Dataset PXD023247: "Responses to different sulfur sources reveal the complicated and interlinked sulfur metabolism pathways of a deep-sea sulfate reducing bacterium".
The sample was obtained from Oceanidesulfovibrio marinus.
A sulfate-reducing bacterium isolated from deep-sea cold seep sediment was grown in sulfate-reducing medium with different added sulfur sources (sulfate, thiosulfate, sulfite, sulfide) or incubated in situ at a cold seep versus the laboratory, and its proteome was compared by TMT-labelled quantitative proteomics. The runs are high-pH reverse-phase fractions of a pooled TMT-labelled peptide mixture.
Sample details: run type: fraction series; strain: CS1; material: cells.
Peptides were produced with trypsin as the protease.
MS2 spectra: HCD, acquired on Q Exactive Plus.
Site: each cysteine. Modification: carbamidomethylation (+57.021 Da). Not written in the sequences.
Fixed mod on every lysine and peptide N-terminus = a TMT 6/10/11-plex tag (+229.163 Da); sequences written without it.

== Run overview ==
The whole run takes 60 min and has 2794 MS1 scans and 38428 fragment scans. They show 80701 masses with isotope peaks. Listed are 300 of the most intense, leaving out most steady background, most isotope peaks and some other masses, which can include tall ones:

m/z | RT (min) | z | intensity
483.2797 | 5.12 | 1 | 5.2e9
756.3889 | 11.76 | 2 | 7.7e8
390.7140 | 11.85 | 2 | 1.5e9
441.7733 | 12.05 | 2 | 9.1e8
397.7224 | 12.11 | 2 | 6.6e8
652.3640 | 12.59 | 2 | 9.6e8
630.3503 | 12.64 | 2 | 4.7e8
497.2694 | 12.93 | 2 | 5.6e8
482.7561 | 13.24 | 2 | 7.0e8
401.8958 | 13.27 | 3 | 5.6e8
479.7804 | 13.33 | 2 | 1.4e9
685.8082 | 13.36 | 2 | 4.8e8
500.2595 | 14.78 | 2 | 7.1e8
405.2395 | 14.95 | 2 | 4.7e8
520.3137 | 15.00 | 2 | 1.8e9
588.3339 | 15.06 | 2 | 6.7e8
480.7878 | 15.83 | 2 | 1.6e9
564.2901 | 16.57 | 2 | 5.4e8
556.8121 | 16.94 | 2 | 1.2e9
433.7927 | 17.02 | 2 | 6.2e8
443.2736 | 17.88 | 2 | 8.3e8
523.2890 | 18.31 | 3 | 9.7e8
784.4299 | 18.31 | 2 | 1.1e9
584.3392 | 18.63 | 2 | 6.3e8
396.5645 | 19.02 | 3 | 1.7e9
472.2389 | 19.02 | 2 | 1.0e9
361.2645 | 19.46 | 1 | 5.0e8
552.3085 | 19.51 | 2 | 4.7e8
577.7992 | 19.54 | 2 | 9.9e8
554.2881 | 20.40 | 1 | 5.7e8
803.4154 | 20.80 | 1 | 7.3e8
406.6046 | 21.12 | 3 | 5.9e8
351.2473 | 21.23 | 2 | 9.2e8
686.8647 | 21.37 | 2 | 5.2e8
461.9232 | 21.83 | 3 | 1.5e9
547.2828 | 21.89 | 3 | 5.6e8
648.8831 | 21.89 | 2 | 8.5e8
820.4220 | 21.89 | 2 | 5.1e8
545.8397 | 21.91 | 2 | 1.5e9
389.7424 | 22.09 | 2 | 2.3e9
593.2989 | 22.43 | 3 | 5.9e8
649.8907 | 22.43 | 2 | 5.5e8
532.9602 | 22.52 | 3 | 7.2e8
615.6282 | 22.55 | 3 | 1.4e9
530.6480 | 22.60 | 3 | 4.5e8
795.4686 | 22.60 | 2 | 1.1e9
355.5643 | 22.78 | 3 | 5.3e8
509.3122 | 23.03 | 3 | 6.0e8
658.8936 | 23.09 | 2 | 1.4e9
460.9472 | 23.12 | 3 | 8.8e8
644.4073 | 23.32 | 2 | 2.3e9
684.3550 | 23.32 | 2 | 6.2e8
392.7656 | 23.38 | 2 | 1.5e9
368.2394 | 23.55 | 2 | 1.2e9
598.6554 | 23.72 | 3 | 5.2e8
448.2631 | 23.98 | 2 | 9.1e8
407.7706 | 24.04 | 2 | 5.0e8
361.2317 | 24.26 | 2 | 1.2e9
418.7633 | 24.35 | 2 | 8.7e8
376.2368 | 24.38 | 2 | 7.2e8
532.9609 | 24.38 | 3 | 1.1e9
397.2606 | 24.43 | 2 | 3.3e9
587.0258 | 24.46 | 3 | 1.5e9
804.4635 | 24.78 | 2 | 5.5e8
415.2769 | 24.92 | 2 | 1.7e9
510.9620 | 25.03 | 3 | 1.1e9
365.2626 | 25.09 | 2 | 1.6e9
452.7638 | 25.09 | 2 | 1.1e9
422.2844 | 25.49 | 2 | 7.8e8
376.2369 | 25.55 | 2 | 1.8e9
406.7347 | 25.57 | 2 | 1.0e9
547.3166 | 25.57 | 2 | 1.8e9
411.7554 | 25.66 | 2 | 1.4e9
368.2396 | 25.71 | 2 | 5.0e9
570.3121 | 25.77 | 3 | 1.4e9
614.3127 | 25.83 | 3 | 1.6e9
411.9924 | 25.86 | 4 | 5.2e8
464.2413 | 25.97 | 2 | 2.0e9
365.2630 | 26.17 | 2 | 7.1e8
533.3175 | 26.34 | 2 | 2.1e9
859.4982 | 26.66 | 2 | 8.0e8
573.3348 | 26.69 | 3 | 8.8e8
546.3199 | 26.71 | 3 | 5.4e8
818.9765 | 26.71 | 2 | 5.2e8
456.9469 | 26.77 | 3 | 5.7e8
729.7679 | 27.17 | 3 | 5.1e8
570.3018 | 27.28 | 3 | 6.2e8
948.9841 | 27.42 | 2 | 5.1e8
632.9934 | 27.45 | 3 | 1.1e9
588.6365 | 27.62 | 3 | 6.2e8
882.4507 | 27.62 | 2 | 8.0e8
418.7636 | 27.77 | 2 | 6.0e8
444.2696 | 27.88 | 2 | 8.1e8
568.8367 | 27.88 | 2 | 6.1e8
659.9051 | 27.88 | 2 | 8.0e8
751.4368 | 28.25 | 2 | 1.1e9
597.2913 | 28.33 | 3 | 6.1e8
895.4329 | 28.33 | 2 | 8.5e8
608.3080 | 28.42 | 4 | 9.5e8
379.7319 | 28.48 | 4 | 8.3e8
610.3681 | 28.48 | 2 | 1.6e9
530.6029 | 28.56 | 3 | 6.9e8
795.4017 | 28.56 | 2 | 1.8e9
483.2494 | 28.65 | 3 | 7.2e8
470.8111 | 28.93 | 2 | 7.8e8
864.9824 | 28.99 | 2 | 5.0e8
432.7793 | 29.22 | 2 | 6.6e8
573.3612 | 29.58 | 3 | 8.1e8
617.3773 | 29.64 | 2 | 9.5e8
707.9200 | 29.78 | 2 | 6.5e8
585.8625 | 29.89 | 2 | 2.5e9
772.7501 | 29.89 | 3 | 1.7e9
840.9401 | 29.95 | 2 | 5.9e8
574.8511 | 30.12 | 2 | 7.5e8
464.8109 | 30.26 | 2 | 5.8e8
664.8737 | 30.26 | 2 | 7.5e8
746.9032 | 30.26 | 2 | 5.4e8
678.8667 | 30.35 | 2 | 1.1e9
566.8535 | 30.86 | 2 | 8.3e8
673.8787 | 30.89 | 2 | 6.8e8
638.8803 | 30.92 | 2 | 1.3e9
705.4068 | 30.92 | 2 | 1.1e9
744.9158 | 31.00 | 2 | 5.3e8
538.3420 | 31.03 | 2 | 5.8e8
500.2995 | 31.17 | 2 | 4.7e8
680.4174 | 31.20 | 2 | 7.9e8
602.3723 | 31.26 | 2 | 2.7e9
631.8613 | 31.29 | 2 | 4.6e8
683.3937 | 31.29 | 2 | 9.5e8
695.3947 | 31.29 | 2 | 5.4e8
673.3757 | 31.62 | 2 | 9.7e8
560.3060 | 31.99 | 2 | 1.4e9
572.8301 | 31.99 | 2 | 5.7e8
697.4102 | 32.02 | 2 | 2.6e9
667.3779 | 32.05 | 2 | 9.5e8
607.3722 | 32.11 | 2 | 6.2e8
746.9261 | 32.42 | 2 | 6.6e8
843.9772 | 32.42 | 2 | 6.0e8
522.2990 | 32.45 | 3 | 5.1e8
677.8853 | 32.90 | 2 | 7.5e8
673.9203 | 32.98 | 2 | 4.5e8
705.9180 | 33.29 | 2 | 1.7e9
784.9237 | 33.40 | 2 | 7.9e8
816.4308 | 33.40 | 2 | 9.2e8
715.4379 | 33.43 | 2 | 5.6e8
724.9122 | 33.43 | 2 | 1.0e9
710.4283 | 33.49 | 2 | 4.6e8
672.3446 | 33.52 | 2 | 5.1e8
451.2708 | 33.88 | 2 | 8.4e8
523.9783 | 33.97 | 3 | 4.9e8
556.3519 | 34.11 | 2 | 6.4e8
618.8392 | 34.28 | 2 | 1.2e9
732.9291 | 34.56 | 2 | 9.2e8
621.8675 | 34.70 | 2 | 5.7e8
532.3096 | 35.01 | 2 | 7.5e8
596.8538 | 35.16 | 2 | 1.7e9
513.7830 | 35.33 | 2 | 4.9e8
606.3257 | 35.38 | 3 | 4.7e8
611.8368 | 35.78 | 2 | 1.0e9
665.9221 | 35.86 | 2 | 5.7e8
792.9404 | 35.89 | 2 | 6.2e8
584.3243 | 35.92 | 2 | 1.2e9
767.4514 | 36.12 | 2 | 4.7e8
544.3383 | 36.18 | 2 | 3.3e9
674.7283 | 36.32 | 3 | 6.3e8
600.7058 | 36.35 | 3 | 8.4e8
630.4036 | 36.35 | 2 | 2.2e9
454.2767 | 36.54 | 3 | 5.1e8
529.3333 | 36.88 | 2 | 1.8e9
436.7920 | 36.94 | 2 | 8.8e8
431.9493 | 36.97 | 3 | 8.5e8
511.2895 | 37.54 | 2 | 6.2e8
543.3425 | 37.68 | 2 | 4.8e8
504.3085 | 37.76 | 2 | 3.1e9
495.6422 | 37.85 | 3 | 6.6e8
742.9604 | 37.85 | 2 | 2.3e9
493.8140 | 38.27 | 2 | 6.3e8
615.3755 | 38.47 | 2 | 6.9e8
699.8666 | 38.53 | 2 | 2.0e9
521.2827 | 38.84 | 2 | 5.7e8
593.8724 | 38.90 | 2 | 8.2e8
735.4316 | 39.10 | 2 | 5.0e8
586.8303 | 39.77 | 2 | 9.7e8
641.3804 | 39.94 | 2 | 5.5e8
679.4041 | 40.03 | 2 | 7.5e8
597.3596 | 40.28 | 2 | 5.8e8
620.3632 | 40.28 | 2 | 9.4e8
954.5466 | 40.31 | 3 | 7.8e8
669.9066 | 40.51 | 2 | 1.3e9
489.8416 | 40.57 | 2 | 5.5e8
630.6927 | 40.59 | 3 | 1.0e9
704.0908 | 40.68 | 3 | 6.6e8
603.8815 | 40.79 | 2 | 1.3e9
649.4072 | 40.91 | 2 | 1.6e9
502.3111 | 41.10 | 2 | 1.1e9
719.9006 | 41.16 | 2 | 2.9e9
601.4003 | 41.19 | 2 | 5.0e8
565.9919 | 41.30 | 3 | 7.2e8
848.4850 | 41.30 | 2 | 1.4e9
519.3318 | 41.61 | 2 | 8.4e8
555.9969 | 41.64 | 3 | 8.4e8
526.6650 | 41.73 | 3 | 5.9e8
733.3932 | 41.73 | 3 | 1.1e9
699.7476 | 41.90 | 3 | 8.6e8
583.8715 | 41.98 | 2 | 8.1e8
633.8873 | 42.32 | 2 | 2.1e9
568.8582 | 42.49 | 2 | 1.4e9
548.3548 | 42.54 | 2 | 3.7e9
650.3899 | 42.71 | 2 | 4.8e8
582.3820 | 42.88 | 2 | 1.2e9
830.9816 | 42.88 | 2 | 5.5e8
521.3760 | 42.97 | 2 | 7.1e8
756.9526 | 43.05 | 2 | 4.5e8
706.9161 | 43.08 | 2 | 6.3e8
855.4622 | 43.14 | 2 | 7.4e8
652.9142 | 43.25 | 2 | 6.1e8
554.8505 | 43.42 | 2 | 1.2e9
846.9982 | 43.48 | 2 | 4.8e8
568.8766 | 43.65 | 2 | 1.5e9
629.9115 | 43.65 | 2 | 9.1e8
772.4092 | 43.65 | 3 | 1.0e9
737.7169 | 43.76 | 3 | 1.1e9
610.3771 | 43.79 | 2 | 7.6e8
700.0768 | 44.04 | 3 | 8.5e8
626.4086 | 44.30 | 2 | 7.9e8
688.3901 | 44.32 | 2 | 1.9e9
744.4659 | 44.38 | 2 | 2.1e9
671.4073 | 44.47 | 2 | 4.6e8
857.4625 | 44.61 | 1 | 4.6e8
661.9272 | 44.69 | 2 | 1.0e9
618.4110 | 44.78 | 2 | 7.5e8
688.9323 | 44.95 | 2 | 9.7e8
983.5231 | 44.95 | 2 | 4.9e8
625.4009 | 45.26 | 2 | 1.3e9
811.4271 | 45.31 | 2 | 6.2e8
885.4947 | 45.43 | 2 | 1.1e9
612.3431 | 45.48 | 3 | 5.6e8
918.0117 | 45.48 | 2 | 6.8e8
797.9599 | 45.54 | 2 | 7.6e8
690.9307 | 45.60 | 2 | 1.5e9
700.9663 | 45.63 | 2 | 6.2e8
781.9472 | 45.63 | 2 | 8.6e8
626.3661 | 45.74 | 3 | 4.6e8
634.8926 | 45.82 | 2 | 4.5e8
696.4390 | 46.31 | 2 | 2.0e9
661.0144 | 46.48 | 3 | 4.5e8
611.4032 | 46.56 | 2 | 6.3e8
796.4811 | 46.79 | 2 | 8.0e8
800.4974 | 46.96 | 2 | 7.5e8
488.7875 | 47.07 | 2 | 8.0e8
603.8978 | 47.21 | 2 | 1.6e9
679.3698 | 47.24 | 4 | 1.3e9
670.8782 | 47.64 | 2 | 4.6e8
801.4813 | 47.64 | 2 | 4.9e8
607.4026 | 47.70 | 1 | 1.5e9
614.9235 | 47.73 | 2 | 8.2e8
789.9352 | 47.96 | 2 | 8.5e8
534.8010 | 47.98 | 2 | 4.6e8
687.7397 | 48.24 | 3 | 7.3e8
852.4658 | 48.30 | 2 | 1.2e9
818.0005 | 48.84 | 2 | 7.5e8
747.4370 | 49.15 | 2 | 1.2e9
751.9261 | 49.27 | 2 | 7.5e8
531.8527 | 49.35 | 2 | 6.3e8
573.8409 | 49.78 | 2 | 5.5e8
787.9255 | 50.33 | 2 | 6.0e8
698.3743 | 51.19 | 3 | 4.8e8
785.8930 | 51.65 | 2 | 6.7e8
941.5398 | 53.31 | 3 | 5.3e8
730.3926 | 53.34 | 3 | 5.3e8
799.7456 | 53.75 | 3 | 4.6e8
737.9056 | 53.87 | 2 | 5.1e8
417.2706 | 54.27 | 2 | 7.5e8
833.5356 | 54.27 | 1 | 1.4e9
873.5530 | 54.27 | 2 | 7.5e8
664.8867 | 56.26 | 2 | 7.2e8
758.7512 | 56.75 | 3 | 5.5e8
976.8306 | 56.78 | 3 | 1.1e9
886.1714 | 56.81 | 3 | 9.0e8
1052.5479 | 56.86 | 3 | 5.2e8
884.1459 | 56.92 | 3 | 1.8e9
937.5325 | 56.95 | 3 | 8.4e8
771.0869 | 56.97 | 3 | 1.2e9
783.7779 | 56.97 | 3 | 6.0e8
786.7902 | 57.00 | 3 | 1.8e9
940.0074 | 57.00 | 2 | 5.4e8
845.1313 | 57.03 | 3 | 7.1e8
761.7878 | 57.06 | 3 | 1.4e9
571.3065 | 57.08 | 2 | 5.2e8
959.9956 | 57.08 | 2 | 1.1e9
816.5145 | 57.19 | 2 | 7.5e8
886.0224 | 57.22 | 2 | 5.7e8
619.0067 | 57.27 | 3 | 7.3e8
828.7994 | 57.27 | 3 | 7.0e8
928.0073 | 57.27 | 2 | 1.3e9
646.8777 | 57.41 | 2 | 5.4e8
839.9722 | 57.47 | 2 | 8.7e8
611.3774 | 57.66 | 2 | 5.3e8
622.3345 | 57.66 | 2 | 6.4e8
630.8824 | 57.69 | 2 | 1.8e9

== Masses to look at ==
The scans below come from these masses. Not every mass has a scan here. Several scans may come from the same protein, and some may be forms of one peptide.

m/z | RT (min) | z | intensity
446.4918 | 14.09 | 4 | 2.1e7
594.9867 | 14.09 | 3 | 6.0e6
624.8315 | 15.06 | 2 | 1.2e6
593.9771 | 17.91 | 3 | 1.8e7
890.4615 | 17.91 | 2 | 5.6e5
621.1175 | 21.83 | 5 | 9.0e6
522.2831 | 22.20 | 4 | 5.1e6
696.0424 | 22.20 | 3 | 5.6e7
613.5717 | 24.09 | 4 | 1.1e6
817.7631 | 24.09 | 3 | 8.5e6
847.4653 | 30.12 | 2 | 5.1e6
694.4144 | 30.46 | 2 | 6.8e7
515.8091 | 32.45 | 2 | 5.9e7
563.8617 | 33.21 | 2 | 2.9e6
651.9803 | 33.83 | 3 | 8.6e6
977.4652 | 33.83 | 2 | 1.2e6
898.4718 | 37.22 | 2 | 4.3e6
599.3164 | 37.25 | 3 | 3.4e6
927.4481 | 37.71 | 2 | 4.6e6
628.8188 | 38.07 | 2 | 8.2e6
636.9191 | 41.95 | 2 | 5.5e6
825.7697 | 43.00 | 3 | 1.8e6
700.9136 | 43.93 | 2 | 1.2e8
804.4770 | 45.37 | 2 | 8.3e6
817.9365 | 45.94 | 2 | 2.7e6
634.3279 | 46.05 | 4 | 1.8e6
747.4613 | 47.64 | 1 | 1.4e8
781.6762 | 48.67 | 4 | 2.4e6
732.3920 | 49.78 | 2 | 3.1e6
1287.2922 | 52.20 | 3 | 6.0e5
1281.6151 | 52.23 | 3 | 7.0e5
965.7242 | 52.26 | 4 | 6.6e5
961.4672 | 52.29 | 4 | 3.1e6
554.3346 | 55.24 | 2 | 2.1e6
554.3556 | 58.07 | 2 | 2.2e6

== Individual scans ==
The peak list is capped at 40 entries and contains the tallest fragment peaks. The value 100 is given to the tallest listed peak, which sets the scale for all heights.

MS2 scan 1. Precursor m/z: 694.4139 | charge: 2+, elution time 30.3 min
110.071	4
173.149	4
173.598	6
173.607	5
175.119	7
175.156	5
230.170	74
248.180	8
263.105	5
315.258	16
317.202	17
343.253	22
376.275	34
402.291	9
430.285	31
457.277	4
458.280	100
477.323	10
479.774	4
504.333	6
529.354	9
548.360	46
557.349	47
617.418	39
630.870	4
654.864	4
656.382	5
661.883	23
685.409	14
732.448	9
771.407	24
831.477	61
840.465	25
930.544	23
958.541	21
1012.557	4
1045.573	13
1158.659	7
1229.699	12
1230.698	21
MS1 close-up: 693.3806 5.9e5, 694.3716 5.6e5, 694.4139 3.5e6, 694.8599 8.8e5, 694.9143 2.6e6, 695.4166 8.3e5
Peak assignments: [(376.275, "y1 +K"), (477.323, "y2 +T"), (548.360, "y3 +A"), (831.477, "y6 +PAD"), (930.544, "y7 +V"), (1045.573, "y8 +D"), (343.253, "b1 +I"), (458.280, "b2 +D"), (557.349, "b3 +V"), (840.465, "b6 +PAD"), (1012.557, "b8 +AT"), (315.258, "a1"), (430.285, "a2"), (529.354, "a3"), (685.409, "precursor-H2O++"), (230.170, "tag ion")]
Potential peptides:
* IDVPADATK [0.99]

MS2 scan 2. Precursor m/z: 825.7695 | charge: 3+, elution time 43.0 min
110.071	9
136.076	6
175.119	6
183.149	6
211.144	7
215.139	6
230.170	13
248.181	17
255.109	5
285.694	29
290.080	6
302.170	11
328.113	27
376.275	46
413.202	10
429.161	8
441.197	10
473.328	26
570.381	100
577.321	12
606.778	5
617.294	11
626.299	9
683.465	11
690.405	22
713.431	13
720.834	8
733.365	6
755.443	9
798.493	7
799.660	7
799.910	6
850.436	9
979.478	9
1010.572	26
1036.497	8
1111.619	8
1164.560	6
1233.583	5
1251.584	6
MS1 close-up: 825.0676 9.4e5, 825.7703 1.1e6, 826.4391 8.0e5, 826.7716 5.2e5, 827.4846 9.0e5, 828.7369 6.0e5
Peak assignments: [(376.275, "y1 +K"), (473.328, "y2 +P"), (570.381, "y3 +P"), (285.694, "y3++"), (683.465, "y4 +L"), (798.493, "y5 +D"), (1010.572, "y7 +PD"), (1111.619, "y8 +T"), (577.321, "b3 +M[+15.9949]SI"), (690.405, "b4 +L"), (850.436, "b5 +C"), (979.478, "b6 +E"), (1036.497, "b7 +G"), (1164.560, "b8 +Q"), (1251.584, "b9 +S"), (1233.583, "b9-H2O"), (183.149, "int(LP-CO)"), (211.144, "int(LP)"), (215.139, "int(IT)"), (290.080, "int(CE)"), (302.170, "int(SIT)"), (328.113, "int(PDD)"), (429.161, "int(TPDD)"), (441.197, "int(PDDL)"), (230.170, "tag ion")]
Potential peptides:
* M[+15.9949]SILCEGQSITPDDLPPK [0.99]

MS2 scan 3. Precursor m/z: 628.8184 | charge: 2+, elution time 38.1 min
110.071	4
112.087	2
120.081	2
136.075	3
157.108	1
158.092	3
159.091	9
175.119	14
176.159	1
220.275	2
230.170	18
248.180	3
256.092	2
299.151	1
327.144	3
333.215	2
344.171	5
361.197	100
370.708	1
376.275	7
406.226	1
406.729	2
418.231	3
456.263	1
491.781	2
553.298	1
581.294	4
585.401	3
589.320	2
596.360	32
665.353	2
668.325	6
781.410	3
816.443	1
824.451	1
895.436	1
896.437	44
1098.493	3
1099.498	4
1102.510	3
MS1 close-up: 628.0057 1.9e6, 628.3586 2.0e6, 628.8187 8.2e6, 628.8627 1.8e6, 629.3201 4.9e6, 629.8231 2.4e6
Peak assignments: [(175.119, "y1 +R"), (361.197, "y2 +W"), (418.231, "b2 +MG"), (581.294, "b3 +Y"), (668.325, "b4 +S"), (781.410, "b5 +L"), (896.437, "b6 +D"), (157.108, "y1-H2O"), (158.092, "y1-NH3"), (344.171, "y2-NH3"), (333.215, "a1"), (553.298, "a3"), (112.087, "imm(R-NH3)"), (136.075, "imm(Y)"), (159.091, "imm(W)"), (230.170, "tag ion")]
Potential peptides:
* MGYSLDWR [0.85]

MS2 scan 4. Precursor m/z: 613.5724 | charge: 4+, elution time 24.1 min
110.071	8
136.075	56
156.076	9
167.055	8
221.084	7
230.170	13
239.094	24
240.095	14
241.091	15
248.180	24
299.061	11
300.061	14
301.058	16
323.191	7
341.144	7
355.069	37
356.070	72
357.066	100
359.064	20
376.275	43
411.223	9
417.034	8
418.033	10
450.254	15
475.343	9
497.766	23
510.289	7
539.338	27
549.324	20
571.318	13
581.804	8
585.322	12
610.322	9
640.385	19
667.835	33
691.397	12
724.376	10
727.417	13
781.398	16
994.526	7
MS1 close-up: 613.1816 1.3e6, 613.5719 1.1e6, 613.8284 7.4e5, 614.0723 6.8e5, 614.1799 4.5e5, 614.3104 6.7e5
Peak assignments: [(376.275, "y1 +K"), (539.338, "y2 +Y"), (640.385, "y3 +T"), (727.417, "y4 +S"), (994.526, "b7"), (497.766, "b7++"), (610.322, "b9++ +PQ"), (667.835, "b10++ +D"), (724.376, "b11++ +L"), (781.398, "b12++ +N"), (341.144, "int(PQD)"), (110.071, "imm(H)"), (136.075, "imm(Y)"), (230.170, "tag ion")]
Potential peptides:
* QVGTHQNPQDLNYSTYK [0.99]

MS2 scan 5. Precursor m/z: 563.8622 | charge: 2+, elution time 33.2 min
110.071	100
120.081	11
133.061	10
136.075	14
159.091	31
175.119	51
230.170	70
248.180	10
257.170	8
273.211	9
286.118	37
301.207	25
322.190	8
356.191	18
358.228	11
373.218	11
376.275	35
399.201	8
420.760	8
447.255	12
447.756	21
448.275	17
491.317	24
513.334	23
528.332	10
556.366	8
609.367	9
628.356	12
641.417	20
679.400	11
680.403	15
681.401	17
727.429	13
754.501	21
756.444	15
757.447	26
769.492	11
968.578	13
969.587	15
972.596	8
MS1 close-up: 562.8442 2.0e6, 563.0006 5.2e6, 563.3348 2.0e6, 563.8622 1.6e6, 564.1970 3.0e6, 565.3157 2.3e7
Peak assignments: [(175.119, "y1 +R"), (373.218, "y3 +PT"), (769.492, "y7"), (358.228, "b1 +Q"), (528.332, "b3 +GL"), (641.417, "b4 +L"), (754.501, "b5 +I"), (356.191, "y3-NH3"), (230.170, "tag ion")]
Potential peptides:
* QGLLIPTR [0.70]

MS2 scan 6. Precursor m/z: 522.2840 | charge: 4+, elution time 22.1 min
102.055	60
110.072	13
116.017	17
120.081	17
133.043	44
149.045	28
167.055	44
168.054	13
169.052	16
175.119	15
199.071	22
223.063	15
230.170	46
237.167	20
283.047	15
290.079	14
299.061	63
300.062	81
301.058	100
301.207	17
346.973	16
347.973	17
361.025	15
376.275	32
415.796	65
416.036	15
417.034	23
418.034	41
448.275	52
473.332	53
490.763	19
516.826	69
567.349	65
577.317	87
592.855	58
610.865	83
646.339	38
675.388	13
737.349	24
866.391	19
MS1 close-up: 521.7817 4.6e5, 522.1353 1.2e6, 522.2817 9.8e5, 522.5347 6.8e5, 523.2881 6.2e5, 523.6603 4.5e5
Peak assignments: [(376.275, "y1 +K"), (473.332, "y2 +P"), (237.167, "y2++"), (415.796, "y3++ +K"), (516.826, "y5++ +SD"), (567.349, "y6++ +T"), (610.865, "y7++ +S"), (675.388, "y8++ +E"), (301.207, "b1 +A"), (448.275, "b2 +F"), (577.317, "b3 +E"), (737.349, "b4 +C"), (866.391, "b5 +E"), (290.079, "int(EC)"), (102.055, "imm(E)"), (120.081, "imm(F)"), (133.043, "imm(C(cam))"), (230.170, "tag ion")]
Potential peptides:
* AFECESTSDKPK [0.99]

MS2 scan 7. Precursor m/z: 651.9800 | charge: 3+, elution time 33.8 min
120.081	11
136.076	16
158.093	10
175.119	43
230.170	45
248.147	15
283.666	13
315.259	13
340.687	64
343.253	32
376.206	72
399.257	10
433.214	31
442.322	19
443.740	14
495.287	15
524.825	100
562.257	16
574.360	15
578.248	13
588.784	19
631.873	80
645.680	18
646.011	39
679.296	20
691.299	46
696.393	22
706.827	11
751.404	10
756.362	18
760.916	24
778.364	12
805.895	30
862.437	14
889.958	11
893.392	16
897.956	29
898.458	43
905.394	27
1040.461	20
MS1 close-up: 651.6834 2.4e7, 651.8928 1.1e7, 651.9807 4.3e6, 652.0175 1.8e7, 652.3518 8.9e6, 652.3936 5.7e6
Peak assignments: [(175.119, "y1 +R"), (578.248, "y4 +GWC"), (679.296, "y5 +T"), (778.364, "y6 +V"), (893.392, "y7 +D"), (1040.461, "y8 +F"), (495.287, "b2 +QH"), (248.147, "b2++"), (283.666, "b3++ +A"), (340.687, "b4++ +N"), (751.404, "b5 +A"), (376.206, "b5++"), (588.784, "b8++ +YFD"), (158.093, "y1-NH3"), (120.081, "imm(F)"), (136.076, "imm(Y)"), (230.170, "tag ion")]
Potential peptides:
* QHANAYFDVTGWCR [0.99]

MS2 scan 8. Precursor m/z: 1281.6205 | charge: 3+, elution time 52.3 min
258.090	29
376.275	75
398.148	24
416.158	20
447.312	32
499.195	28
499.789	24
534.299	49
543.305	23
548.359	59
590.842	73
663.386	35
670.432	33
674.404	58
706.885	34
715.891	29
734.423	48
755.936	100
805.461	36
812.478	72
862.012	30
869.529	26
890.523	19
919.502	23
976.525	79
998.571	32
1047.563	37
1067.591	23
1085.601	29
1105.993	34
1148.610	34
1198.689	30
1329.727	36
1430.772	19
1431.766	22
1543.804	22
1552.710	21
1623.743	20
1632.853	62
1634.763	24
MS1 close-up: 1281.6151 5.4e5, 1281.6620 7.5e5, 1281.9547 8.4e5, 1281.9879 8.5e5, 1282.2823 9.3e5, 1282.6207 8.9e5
Peak assignments: [(376.275, "y1 +K"), (447.312, "y2 +A"), (548.359, "y3 +T"), (663.386, "y4 +D"), (734.423, "y5 +A"), (805.461, "y6 +A"), (919.502, "y7 +N"), (976.525, "y8 +G"), (1047.563, "y9 +A"), (1148.610, "y10 +T"), (1552.710, "y13 +DCE"), (1623.743, "y14 +A"), (1105.993, "y20++"), (670.432, "b4"), (869.529, "b6 +AQ"), (998.571, "b7 +E"), (1085.601, "b8 +S"), (1198.689, "b9 +L"), (1329.727, "b10 +M"), (1430.772, "b11 +T"), (1632.853, "b13 +MA"), (1067.591, "b8-H2O"), (1543.804, "b12-H2O"), (258.090, "int(PC)"), (416.158, "int(APCS)"), (1431.766, "b11 isotope")]
Potential peptides:
* LVLDAQESLMTMAPCSATAADCETAGNAADTAK [0.99]

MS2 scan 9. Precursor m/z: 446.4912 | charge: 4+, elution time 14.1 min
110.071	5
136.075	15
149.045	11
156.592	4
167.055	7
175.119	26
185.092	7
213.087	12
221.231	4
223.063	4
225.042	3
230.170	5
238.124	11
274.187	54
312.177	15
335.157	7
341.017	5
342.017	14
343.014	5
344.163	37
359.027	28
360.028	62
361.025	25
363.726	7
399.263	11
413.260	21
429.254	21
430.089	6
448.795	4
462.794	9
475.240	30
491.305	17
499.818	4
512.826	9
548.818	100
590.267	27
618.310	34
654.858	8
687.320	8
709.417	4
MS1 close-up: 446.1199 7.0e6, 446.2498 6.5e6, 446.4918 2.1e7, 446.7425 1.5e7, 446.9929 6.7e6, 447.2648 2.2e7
Peak assignments: [(175.119, "y1 +R"), (312.177, "y2 +H"), (156.592, "y2++"), (475.240, "y3 +Y"), (238.124, "y3++"), (590.267, "y4 +D"), (687.320, "y5 +P"), (344.163, "y5++"), (363.726, "b5++"), (413.260, "b6++ +V"), (462.794, "b7++ +V"), (491.305, "b8++ +G"), (548.818, "b9++ +D"), (654.858, "b11++ +PD"), (335.157, "y5-H2O++"), (709.417, "b5-NH3"), (185.092, "int(DP-CO)"), (213.087, "int(DP)"), (110.071, "imm(H)"), (136.075, "imm(Y)"), (230.170, "tag ion")]
Potential peptides:
* TRPAAVVGDPDYHR [0.99]

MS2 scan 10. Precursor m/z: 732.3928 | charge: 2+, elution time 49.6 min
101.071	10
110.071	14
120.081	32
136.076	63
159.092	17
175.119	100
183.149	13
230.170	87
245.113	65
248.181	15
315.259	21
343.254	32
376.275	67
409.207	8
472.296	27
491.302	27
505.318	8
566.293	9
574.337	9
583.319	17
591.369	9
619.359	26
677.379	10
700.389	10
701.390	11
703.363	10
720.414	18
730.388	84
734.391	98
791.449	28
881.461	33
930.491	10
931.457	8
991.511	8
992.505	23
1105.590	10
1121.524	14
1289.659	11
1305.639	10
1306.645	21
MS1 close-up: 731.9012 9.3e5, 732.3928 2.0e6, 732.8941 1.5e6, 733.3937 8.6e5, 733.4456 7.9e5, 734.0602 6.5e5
Peak assignments: [(175.119, "y1 +R"), (583.319, "y5"), (730.388, "y6 +F"), (1121.524, "y9 +EFD"), (343.254, "b1 +I"), (472.296, "b2 +E"), (619.359, "b3 +F"), (734.391, "b4 +D"), (881.461, "b5 +F"), (1289.659, "b9"), (566.293, "y5-NH3"), (315.259, "a1"), (591.369, "a3"), (409.207, "int(PPVD)"), (120.081, "imm(F)"), (230.170, "tag ion")]
Potential peptides:
* IEFDFPPVDR [0.99]

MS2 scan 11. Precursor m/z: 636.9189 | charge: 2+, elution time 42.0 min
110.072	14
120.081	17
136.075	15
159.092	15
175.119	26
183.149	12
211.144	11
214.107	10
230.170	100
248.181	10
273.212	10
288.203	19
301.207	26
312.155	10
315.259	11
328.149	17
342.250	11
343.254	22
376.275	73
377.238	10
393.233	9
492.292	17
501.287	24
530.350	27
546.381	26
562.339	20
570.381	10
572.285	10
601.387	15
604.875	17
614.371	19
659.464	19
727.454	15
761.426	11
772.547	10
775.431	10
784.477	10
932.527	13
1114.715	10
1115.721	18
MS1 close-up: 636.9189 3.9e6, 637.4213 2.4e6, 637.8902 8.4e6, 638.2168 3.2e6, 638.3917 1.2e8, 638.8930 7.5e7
Peak assignments: [(376.275, "y1 +K"), (546.381, "y3 +GI"), (659.464, "y4 +L"), (772.547, "y5 +I"), (301.207, "b1 +A"), (501.287, "b3 +AE"), (614.371, "b4 +I"), (727.454, "b5 +L"), (784.477, "b6 +G"), (273.212, "a1"), (230.170, "tag ion")]
Potential peptides:
* AAEILGIK [0.80]
* AAELLGLK [0.20]
The sequence fits with Ile and with Leu.

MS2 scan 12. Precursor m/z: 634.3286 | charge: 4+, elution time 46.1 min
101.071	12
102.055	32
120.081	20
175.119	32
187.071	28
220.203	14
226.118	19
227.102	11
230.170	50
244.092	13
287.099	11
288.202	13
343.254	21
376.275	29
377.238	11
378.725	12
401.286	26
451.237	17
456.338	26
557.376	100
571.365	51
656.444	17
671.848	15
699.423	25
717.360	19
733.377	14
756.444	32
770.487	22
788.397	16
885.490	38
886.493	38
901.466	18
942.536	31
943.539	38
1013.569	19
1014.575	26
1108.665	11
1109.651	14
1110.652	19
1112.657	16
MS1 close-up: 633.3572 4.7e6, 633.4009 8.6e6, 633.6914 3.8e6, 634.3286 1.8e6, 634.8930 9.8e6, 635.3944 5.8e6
Peak assignments: [(175.119, "y1 +R"), (733.377, "y6"), (901.466, "y8 +PA"), (451.237, "y8++"), (717.360, "b5"), (788.397, "b6 +A"), (101.071, "imm(Q)"), (102.055, "imm(E)"), (120.081, "imm(F)"), (230.170, "tag ion")]
Potential peptides:
* SEVGDAPTPQPEPVPAGFAWPR [0.60]

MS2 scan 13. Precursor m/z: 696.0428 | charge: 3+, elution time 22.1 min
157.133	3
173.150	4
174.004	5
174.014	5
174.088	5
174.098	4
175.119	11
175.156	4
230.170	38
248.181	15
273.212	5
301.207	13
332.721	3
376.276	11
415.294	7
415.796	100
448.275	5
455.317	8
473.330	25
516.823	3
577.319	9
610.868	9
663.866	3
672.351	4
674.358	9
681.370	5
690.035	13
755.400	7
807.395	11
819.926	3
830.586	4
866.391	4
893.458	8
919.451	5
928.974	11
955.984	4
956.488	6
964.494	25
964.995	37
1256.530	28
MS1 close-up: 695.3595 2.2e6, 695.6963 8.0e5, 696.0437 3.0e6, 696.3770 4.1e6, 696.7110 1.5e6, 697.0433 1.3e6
The same neutral mass as scan 6, in a different charge state and at about the same time. Shared peaks include scan 6's b2, b3, b5, y1, y2, y3++, y5++ and y7++.
Peak assignments: [(376.276, "y1 +K"), (473.330, "y2 +P"), (830.586, "y3 +K"), (415.796, "y3++"), (516.823, "y5++ +SD"), (610.868, "y7++ +ST"), (755.400, "y9++ +CE"), (819.926, "y10++ +E"), (893.458, "y11++ +F"), (301.207, "b1 +A"), (448.275, "b2 +F"), (577.319, "b3 +E"), (866.391, "b5 +CE"), (1256.530, "b9"), (807.395, "b10++ +K"), (455.317, "y2-H2O"), (273.212, "a1"), (690.035, "precursor-H2O+++"), (230.170, "tag ion")]
Potential peptides:
* AFECESTSDKPK [0.99]

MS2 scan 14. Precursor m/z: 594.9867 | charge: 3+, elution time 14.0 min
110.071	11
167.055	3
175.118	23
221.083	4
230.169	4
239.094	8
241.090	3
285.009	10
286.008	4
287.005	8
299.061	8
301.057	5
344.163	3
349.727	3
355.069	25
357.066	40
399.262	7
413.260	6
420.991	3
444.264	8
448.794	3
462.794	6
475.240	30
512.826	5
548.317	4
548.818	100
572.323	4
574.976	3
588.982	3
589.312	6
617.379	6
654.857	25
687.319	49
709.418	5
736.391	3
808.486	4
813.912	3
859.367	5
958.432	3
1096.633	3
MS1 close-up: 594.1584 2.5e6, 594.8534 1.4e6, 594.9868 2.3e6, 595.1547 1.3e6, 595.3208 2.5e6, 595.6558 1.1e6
Same neutral mass as scan 9, at another charge and at about the same time. The peaks in common include scan 9's b6++, b7++, b9++, b11++, y1, y3, y5 and y5++.
Peak assignments: [(175.118, "y1 +R"), (475.240, "y3 +YH"), (687.319, "y5 +PD"), (344.163, "y5++"), (859.367, "y7 +GD"), (958.432, "y8 +V"), (413.260, "b6++"), (462.794, "b7++ +V"), (1096.633, "b9 +GD"), (548.818, "b9++"), (654.857, "b11++ +PD"), (736.391, "b12++ +Y"), (709.418, "b5-NH3"), (808.486, "b6-NH3"), (588.982, "precursor-H2O+++"), (589.312, "precursor-NH3+++"), (110.071, "imm(H)"), (230.169, "tag ion")]
Potential peptides:
* TRPAAVVGDPDYHR [0.90]

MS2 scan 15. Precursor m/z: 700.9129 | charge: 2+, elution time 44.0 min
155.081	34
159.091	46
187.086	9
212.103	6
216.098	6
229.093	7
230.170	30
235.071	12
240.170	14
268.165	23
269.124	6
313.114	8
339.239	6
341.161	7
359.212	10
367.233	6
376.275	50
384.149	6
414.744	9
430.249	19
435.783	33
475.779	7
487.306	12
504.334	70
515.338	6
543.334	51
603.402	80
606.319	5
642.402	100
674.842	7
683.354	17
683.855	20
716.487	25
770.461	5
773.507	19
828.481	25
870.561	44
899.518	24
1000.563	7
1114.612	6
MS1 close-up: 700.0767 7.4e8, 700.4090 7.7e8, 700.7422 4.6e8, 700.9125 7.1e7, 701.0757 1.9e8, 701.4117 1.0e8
Peak assignments: -
Potential peptides: unassigned
A peptide near this m/z would explain some peaks: EAIVWATNNPGIVQK/3 at m/z 700.07, with y1 376.275, b2 430.249, y2 504.334, b3 543.334, y3 603.402, b4 642.402, y4 716.487, y5 773.507, b5 828.481, y6 870.561, b6 899.518, b7 1000.563, b8 1114.612

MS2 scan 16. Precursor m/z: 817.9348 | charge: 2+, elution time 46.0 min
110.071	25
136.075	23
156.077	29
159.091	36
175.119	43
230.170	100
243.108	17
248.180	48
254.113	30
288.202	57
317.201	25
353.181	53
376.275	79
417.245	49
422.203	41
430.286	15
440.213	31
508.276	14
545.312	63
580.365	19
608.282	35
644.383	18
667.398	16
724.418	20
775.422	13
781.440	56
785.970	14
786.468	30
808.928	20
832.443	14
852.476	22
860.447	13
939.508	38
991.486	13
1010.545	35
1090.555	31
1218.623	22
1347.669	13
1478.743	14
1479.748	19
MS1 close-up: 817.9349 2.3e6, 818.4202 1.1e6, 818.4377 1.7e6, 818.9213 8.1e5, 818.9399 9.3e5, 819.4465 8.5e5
Peak assignments: [(175.119, "y1 +R"), (288.202, "y2 +L"), (417.245, "y3 +E"), (860.447, "y8"), (991.486, "y9 +M"), (1090.555, "y10 +V"), (317.201, "b1 +S"), (430.286, "b2 +L"), (545.312, "b3 +D"), (644.383, "b4 +V"), (775.422, "b5 +M"), (832.443, "b6 +G"), (1218.623, "b10"), (1347.669, "b11 +E"), (808.928, "precursor-H2O++"), (230.170, "tag ion")]
Potential peptides:
* SLDVMGLSADELR [0.99]

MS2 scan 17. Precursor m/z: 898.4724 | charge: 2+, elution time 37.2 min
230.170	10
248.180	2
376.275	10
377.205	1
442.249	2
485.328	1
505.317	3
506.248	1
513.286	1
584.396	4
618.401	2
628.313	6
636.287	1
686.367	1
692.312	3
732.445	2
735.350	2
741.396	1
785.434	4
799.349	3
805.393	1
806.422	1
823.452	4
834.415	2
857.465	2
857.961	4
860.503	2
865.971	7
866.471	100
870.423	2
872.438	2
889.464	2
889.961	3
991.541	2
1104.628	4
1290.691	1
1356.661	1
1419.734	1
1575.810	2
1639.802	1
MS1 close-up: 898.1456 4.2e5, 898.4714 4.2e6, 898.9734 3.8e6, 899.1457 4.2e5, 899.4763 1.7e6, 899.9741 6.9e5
Peak assignments: [(376.275, "y1 +K"), (505.317, "y2 +E"), (618.401, "y3 +L"), (732.445, "y4 +N"), (860.503, "y5 +Q"), (991.541, "y6 +M"), (1104.628, "y7 +L"), (1290.691, "y9 +AD"), (1419.734, "y10 +E"), (377.205, "b1 +M[+15.9949]"), (506.248, "b2 +E"), (692.312, "b4 +AD"), (805.393, "b5 +L"), (442.249, "b2-CH4SO"), (513.286, "b3-CH4SO"), (628.313, "b4-CH4SO"), (741.396, "b5-CH4SO"), (872.438, "b6-CH4SO"), (1356.661, "b10-CH4SO"), (866.471, "precursor-CH4SO++"), (889.464, "precursor-H2O++"), (889.961, "precursor-NH3++"), (230.170, "tag ion")]
Potential peptides:
* M[+15.9949]EADLMQNLEK [0.99]

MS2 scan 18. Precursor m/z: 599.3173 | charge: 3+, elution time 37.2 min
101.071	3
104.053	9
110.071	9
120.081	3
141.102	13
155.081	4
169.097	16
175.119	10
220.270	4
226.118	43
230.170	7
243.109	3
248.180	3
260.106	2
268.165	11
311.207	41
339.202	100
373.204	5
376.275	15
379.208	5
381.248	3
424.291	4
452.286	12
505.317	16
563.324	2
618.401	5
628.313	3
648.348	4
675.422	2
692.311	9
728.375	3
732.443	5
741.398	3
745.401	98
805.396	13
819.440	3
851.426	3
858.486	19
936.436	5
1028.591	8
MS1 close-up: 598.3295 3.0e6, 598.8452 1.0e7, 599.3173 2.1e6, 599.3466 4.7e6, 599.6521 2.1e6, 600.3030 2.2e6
The same neutral mass as scan 17, at another charge and at about the same time. Recurring here: that scan's b4, b5, y1, y2, y3 and y4.
Peak assignments: [(376.275, "y1 +K"), (505.317, "y2 +E"), (618.401, "y3 +L"), (732.443, "y4 +N"), (692.311, "b4"), (805.396, "b5 +L"), (936.436, "b6 +M"), (628.313, "b4-CH4SO"), (741.398, "b5-CH4SO"), (101.071, "imm(Q)"), (104.053, "imm(M)"), (230.170, "tag ion")]
Potential peptides:
* M[+15.9949]EADLMQNLEK [0.90]

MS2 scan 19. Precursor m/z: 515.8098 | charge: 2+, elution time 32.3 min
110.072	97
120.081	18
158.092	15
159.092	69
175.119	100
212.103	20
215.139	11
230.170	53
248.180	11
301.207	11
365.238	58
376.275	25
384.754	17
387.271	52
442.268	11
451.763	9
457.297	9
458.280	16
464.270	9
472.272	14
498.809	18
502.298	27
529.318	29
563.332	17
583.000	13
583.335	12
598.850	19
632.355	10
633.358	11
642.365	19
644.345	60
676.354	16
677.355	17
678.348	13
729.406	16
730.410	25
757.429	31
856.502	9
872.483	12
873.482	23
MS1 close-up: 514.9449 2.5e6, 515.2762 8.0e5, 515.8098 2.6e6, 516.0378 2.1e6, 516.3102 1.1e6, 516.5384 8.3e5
Peak assignments: [(175.119, "y1 +R"), (387.271, "y3 +LV"), (502.298, "y4 +D"), (730.410, "y6 +LD"), (301.207, "b1 +A"), (529.318, "b3 +LD"), (644.345, "b4 +D"), (757.429, "b5 +L"), (856.502, "b6 +V"), (158.092, "y1-NH3"), (230.170, "tag ion")]
Potential peptides:
* ALDDLVR [0.95]

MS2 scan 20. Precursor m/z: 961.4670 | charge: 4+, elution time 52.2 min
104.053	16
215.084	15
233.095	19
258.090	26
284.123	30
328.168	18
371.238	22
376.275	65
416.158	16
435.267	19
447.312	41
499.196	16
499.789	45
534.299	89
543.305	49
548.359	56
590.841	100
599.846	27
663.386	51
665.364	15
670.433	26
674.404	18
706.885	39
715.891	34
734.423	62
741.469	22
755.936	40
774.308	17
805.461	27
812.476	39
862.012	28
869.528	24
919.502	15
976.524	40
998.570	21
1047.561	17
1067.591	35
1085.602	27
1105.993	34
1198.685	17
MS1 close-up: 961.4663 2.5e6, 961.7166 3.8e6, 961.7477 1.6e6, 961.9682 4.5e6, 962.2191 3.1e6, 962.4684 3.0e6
Same neutral mass as scan 8, in a different charge state and at about the same time. The peaks in common include scan 8's y3, y4, y5, y6, y7, y8, y9 and y20++.
Peak assignments: [(376.275, "y1 +K"), (447.312, "y2 +A"), (548.359, "y3 +T"), (663.386, "y4 +D"), (734.423, "y5 +A"), (805.461, "y6 +A"), (919.502, "y7 +N"), (976.524, "y8 +G"), (1047.561, "y9 +A"), (1105.993, "y20++"), (670.433, "b4"), (741.469, "b5 +A"), (869.528, "b6 +Q"), (998.570, "b7 +E"), (1085.602, "b8 +S"), (1198.685, "b9 +L"), (1067.591, "b8-H2O"), (215.084, "int(MT-H2O)"), (233.095, "int(MT)"), (258.090, "int(PC)"), (416.158, "int(APCS)"), (104.053, "imm(M)")]
Potential peptides:
* LVLDAQESLMTMAPCSATAADCETAGNAADTAK [0.99]

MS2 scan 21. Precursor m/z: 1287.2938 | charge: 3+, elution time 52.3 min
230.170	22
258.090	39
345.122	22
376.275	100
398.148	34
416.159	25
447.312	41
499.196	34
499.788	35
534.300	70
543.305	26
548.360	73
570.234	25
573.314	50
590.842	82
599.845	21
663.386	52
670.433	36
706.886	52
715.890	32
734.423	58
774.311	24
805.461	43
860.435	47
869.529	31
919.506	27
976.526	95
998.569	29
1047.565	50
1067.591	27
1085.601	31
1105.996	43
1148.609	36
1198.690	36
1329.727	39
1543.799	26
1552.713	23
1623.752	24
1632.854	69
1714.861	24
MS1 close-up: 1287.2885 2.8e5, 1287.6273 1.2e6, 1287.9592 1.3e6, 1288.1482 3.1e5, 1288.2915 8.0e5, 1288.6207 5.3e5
Peak assignments: [(376.275, "y1 +K"), (447.312, "y2 +A"), (548.360, "y3 +T"), (663.386, "y4 +D"), (734.423, "y5 +A"), (805.461, "y6 +A"), (919.506, "y7 +N"), (976.526, "y8 +G"), (1047.565, "y9 +A"), (1148.609, "y10 +T"), (1552.713, "y13 +DCE"), (1623.752, "y14 +A"), (1105.996, "y20++"), (670.433, "b4"), (869.529, "b6 +AQ"), (998.569, "b7 +E"), (1085.601, "b8 +S"), (1198.690, "b9 +L"), (1329.727, "b10 +M"), (1067.591, "b8-H2O"), (258.090, "int(PC)"), (345.122, "int(PCS)"), (416.159, "int(APCS)"), (230.170, "tag ion")]
Potential peptides:
* LVLDAQESLMTM[+15.9949]APCSATAADCETAGNAADTAK picked at isotope +1 [0.80]
* LVLDAQESLMTMAP[+15.9949]CSATAADCETAGNAADTAK picked at isotope +1 [0.10]
The site of the modification is ambiguous.

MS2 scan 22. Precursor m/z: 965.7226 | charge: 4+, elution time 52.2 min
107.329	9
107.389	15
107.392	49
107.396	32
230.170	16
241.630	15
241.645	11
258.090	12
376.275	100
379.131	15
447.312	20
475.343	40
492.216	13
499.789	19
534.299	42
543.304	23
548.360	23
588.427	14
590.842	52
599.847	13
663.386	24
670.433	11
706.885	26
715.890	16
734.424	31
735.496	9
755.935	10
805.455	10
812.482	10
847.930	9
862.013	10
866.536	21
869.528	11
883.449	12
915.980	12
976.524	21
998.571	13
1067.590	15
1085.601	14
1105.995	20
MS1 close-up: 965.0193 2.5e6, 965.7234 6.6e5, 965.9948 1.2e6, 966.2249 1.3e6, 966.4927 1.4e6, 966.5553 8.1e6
Peak assignments: [(376.275, "y1 +K"), (447.312, "y2 +A"), (548.360, "y3 +T"), (663.386, "y4 +D"), (734.424, "y5 +A"), (805.455, "y6 +A"), (976.524, "y8 +GN"), (1105.995, "y20++"), (670.433, "b4"), (869.528, "b6 +AQ"), (998.571, "b7 +E"), (1085.601, "b8 +S"), (1067.590, "b8-H2O"), (230.170, "tag ion")]
Potential peptides:
* LVLDAQESLMTM[+15.9949]APCSATAADCETAGNAADTAK picked at isotope +1 [0.80]
* LVLDAQESLM[+15.9949]TMAPCSATAADCETAGNAADTAK picked at isotope +1 [0.05]
The site of the modification is ambiguous.

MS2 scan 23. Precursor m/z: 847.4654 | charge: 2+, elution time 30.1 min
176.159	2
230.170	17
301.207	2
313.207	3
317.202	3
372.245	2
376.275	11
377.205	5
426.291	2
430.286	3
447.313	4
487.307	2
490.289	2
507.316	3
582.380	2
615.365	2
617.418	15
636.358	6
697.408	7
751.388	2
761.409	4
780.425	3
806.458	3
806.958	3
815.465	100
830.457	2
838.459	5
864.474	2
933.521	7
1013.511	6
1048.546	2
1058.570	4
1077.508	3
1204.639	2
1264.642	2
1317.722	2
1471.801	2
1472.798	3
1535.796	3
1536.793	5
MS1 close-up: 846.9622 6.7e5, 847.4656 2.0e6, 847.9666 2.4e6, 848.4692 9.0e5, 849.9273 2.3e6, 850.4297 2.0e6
Peak assignments: [(376.275, "y1 +K"), (447.313, "y2 +A"), (617.418, "y4 +GL"), (933.521, "y7 +SND"), (1048.546, "y8 +D"), (1204.639, "y10 +GV"), (1317.722, "y11 +L"), (377.205, "b1 +M[+15.9949]"), (490.289, "b2 +L"), (761.409, "b5 +GVD"), (1077.508, "b8 +SND"), (430.286, "y2-NH3"), (426.291, "b2-CH4SO"), (582.380, "b4-CH4SO"), (697.408, "b5-CH4SO"), (1013.511, "b8-CH4SO"), (815.465, "precursor-CH4SO++"), (838.459, "precursor-H2O++"), (230.170, "tag ion")]
Potential peptides:
* M[+15.9949]LGVDSNDGLAK [0.99]

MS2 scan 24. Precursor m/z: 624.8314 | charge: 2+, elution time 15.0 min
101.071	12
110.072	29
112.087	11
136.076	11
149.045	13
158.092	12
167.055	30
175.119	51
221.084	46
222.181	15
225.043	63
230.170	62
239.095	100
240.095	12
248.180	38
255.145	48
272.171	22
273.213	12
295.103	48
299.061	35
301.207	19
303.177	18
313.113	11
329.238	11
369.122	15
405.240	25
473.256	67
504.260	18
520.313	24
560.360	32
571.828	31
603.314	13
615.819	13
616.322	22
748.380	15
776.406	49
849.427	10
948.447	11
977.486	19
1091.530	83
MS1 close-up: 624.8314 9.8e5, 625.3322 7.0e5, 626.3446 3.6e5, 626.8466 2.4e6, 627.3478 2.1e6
Peak assignments: [(175.119, "y1 +R"), (272.171, "y2 +P"), (776.406, "y6"), (948.447, "y8 +GD"), (301.207, "b1 +A"), (473.256, "b3 +GD"), (748.380, "b5 +FQ"), (849.427, "b6 +T"), (977.486, "b7 +Q"), (158.092, "y1-NH3"), (255.145, "y2-NH3"), (273.213, "a1"), (615.819, "precursor-H2O++"), (616.322, "precursor-NH3++"), (101.071, "imm(Q)"), (112.087, "imm(R-NH3)"), (230.170, "tag ion")]
Potential peptides:
* AGDFQTQPR [0.99]

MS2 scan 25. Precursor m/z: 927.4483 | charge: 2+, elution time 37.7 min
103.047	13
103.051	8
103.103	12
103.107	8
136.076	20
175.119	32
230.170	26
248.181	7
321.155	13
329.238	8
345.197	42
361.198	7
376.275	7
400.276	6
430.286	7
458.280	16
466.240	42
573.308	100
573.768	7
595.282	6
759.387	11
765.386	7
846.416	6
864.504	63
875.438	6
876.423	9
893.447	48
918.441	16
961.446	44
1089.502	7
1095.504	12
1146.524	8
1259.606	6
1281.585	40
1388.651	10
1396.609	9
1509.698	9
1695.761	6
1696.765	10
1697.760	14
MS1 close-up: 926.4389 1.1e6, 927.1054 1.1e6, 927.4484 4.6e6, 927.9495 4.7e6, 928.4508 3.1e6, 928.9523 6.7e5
Peak assignments: [(175.119, "y1 +R"), (466.240, "y4 +GAY"), (595.282, "y5 +E"), (765.386, "y7 +GI"), (893.447, "y8 +Q"), (1095.504, "y10 +SD"), (1281.585, "y11 +W"), (1396.609, "y12 +D"), (1509.698, "y13 +L"), (345.197, "b1 +D"), (458.280, "b2 +L"), (573.308, "b3 +D"), (759.387, "b4 +W"), (846.416, "b5 +S"), (961.446, "b6 +D"), (1089.502, "b7 +Q"), (1146.524, "b8 +G"), (1259.606, "b9 +I"), (1388.651, "b10 +E"), (321.155, "y2-NH3"), (875.438, "y8-H2O"), (876.423, "y8-NH3"), (430.286, "a2"), (918.441, "precursor-H2O++"), (136.076, "imm(Y)"), (230.170, "tag ion")]
Potential peptides:
* DLDWSDQGIEGAYR [0.99]

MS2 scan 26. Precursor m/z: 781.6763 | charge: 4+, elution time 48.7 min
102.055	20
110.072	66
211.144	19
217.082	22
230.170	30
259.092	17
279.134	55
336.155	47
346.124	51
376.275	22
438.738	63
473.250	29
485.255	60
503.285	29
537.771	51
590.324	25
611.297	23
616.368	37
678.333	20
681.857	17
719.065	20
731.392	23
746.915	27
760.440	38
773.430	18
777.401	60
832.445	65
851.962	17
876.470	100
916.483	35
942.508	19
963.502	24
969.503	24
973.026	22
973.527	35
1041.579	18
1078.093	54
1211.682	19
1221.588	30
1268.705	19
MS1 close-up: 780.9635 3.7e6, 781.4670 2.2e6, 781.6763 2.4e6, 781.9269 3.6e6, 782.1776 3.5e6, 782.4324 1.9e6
Peak assignments: [(376.275, "y1 +K"), (681.857, "y10++"), (731.392, "y11++ +V"), (851.962, "y13++ +QL"), (916.483, "y14++ +E"), (973.026, "y15++ +I"), (1078.093, "y17++ +PL"), (719.065, "y17+++"), (832.445, "b6"), (969.503, "b7 +H"), (485.255, "b7++"), (590.324, "b9++ +PL"), (102.055, "imm(E)"), (110.072, "imm(H)"), (230.170, "tag ion"), (973.527, "y15++ isotope")]
Potential peptides:
* MSLAAEHPLIEQLVAGTEREDEVK [0.90]

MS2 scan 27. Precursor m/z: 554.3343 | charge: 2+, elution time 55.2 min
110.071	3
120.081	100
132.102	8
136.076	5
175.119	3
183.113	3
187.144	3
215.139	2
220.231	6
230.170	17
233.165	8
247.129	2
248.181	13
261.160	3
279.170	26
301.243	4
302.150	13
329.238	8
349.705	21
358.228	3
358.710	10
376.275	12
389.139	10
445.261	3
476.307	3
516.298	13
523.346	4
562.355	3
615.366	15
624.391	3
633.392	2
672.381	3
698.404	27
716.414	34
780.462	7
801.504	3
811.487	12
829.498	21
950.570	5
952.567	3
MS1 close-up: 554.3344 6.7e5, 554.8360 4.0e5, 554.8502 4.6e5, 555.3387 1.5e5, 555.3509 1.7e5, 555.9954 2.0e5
Peak assignments: [(132.102, "y1 +I"), (279.170, "y2 +F"), (358.228, "b1 +Q"), (445.261, "b2 +S"), (516.298, "b3 +A"), (615.366, "b4 +V"), (716.414, "b5 +T"), (829.498, "b6 +L"), (261.160, "y2-H2O"), (698.404, "b5-H2O"), (811.487, "b6-H2O"), (801.504, "a6"), (187.144, "int(TL-CO)"), (215.139, "int(TL)"), (120.081, "imm(F)"), (230.170, "tag ion")]
Potential peptides:
* QSAVTLFI [0.99]

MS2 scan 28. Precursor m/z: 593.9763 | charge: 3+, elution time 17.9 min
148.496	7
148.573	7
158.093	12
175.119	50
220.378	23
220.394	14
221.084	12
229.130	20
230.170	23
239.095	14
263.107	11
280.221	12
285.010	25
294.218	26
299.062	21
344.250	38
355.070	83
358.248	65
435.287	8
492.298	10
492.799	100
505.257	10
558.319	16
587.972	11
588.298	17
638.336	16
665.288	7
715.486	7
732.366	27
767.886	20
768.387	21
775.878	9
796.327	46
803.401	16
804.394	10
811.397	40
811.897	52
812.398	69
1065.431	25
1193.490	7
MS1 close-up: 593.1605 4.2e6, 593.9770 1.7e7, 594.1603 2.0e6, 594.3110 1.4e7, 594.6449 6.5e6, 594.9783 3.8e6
Peak assignments: [(175.119, "y1 +R"), (505.257, "y5"), (665.288, "y6 +C"), (796.327, "y7 +M"), (1065.431, "y10 +PGD"), (1193.490, "y11 +Q"), (294.218, "b1++ +K"), (715.486, "b2 +Q"), (358.248, "b2++"), (435.287, "b4++ +PG"), (492.799, "b5++ +D"), (558.319, "b6++ +M"), (638.336, "b7++ +C"), (732.366, "b9++ +MG"), (767.886, "b10++ +A"), (803.401, "b11++ +A"), (158.093, "y1-NH3"), (229.130, "y2-NH3"), (587.972, "precursor-H2O+++"), (588.298, "precursor-NH3+++"), (230.170, "tag ion"), (768.387, "b10++ isotope")]
Potential peptides:
* KQPGDMCMGAAR [0.99]

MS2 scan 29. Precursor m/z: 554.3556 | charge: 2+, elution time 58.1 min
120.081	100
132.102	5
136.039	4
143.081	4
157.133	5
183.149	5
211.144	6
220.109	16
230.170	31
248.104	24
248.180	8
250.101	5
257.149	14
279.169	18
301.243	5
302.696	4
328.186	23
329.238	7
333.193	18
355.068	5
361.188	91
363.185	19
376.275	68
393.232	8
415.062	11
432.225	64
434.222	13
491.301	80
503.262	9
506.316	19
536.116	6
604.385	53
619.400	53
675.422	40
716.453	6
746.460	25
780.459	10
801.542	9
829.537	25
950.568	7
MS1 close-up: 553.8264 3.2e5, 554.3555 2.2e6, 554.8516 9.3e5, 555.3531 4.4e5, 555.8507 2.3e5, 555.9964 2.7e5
Peak assignments: [(132.102, "y1 +L"), (279.169, "y2 +F"), (393.232, "b1 +Y"), (506.316, "b2 +I"), (619.400, "b3 +L"), (716.453, "b4 +P"), (829.537, "b5 +L"), (801.542, "a5"), (120.081, "imm(F)"), (230.170, "tag ion")]
Potential peptides:
* YILPLFL [0.99]

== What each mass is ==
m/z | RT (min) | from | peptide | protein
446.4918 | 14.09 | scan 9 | TRPAAVVGDPDYHR | Formate dehydrogenase (A0A6P1ZG33)
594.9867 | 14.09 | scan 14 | TRPAAVVGDPDYHR | Formate dehydrogenase (A0A6P1ZG33)
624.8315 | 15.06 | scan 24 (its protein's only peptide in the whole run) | AGDFQTQPR | histidine kinase (A0A6P1ZBL6) (rests on one peptide)
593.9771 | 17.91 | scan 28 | KQPGDMCMGAAR | DUF4392 domain-containing protein (A0A6P1ZDL1)
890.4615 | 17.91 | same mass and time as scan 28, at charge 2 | KQPGDMCMGAAR | DUF4392 domain-containing protein (A0A6P1ZDL1)
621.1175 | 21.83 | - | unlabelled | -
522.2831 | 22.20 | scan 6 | AFECESTSDKPK | leuS
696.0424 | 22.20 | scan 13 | AFECESTSDKPK | leuS
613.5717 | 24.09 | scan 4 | QVGTHQNPQDLNYSTYK | Formate dehydrogenase (A0A6P1ZG33)
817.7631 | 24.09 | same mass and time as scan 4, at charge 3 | QVGTHQNPQDLNYSTYK | Formate dehydrogenase (A0A6P1ZG33)
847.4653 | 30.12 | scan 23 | M[+15.9949]LGVDSNDGLAK | Chromosome partitioning protein ParA (A0A6P1ZHI6)
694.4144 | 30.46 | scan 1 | IDVPADATK | leuS
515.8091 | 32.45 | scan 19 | ALDDLVR | Aldo/keto reductase (A0A6P1ZE48)
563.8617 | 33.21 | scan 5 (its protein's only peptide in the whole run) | QGLLIPTR (uncertain) | Sulfotransferase (A0ABX6NE81), if the peptide is right (rests on one peptide)
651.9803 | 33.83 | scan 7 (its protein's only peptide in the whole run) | QHANAYFDVTGWCR | SnoaL-like domain-containing protein (A0ABX6NK71) (rests on one peptide)
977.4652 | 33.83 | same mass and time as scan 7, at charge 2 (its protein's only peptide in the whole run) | QHANAYFDVTGWCR | SnoaL-like domain-containing protein (A0ABX6NK71) (rests on one peptide)
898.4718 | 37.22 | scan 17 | M[+15.9949]EADLMQNLEK | NADH dehydrogenase FAD-containing subunit (A0ABX6NAZ2)
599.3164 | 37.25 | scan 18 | M[+15.9949]EADLMQNLEK | NADH dehydrogenase FAD-containing subunit (A0ABX6NAZ2)
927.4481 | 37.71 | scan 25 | DLDWSDQGIEGAYR | leuS
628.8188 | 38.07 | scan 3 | MGYSLDWR | leuS
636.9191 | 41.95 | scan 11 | AAEILGIK (I or L uncertain) | AAA family ATPase (A0A6P1ZH46)
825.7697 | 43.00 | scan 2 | M[+15.9949]SILCEGQSITPDDLPPK | AAA family ATPase (A0A6P1ZH46)
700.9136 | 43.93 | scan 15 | unlabelled | -
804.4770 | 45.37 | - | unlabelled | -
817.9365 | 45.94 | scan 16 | SLDVMGLSADELR | NADH dehydrogenase FAD-containing subunit (A0ABX6NAZ2)
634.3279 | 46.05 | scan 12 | SEVGDAPTPQPEPVPAGFAWPR (uncertain) | AAA family ATPase (A0A6P1ZH46), if the peptide is right
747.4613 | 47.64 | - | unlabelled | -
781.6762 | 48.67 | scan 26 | MSLAAEHPLIEQLVAGTEREDEVK | leuS
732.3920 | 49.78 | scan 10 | IEFDFPPVDR | Aldo/keto reductase (A0A6P1ZE48)
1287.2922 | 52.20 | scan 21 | LVLDAQESLMTM[+15.9949]APCSATAADCETAGNAADTAK picked at isotope +1 (site uncertain) | leuS
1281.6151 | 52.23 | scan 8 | LVLDAQESLMTMAPCSATAADCETAGNAADTAK | leuS
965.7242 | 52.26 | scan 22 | LVLDAQESLMTM[+15.9949]APCSATAADCETAGNAADTAK picked at isotope +1 (site uncertain) | leuS
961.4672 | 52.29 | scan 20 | LVLDAQESLMTMAPCSATAADCETAGNAADTAK | leuS
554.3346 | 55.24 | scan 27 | QSAVTLFI | NADH dehydrogenase FAD-containing subunit (A0ABX6NAZ2)
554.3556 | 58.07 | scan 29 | YILPLFL | Chromosome partitioning protein ParA (A0A6P1ZHI6)

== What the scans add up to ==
- Scans 1, 3, 6, 8, 13, 20, 21, 22, 25 and 26: 6 peptides of Leucine--tRNA ligase (leuS, A0ABX6NDF9). These scans cover residues 22-33, 114-121, 260-283, 619-632, 640-672 and 790-798 of its 836 residues.
- Scans 2 and 11: 2 peptides of AAA family ATPase (DQK91_09810, A0A6P1ZH46). These scans cover residues 235-252 and 313-320 of its 335 residues. Scan 12 may belong here too.
- Scans 4, 9 and 14: 2 peptides of Formate dehydrogenase (DQK91_10885, A0A6P1ZG33). These scans cover residues 35-51 and 184-197 of its 241 residues.
- Scans 10 and 19: 2 peptides of Aldo/keto reductase (DQK91_21760, A0A6P1ZE48). These scans cover residues 144-150 and 239-248 of its 336 residues.
- Scans 16, 17, 18 and 27: 3 peptides of NADH dehydrogenase FAD-containing subunit (E8L03_01905, A0ABX6NAZ2). These scans cover residues 1-11, 148-160 and 179-186 of its 186 residues.
- Scans 23 and 29: 2 peptides of Chromosome partitioning protein ParA (DQK91_09210, A0A6P1ZHI6). These scans cover residues 86-97 and 214-220 of its 288 residues.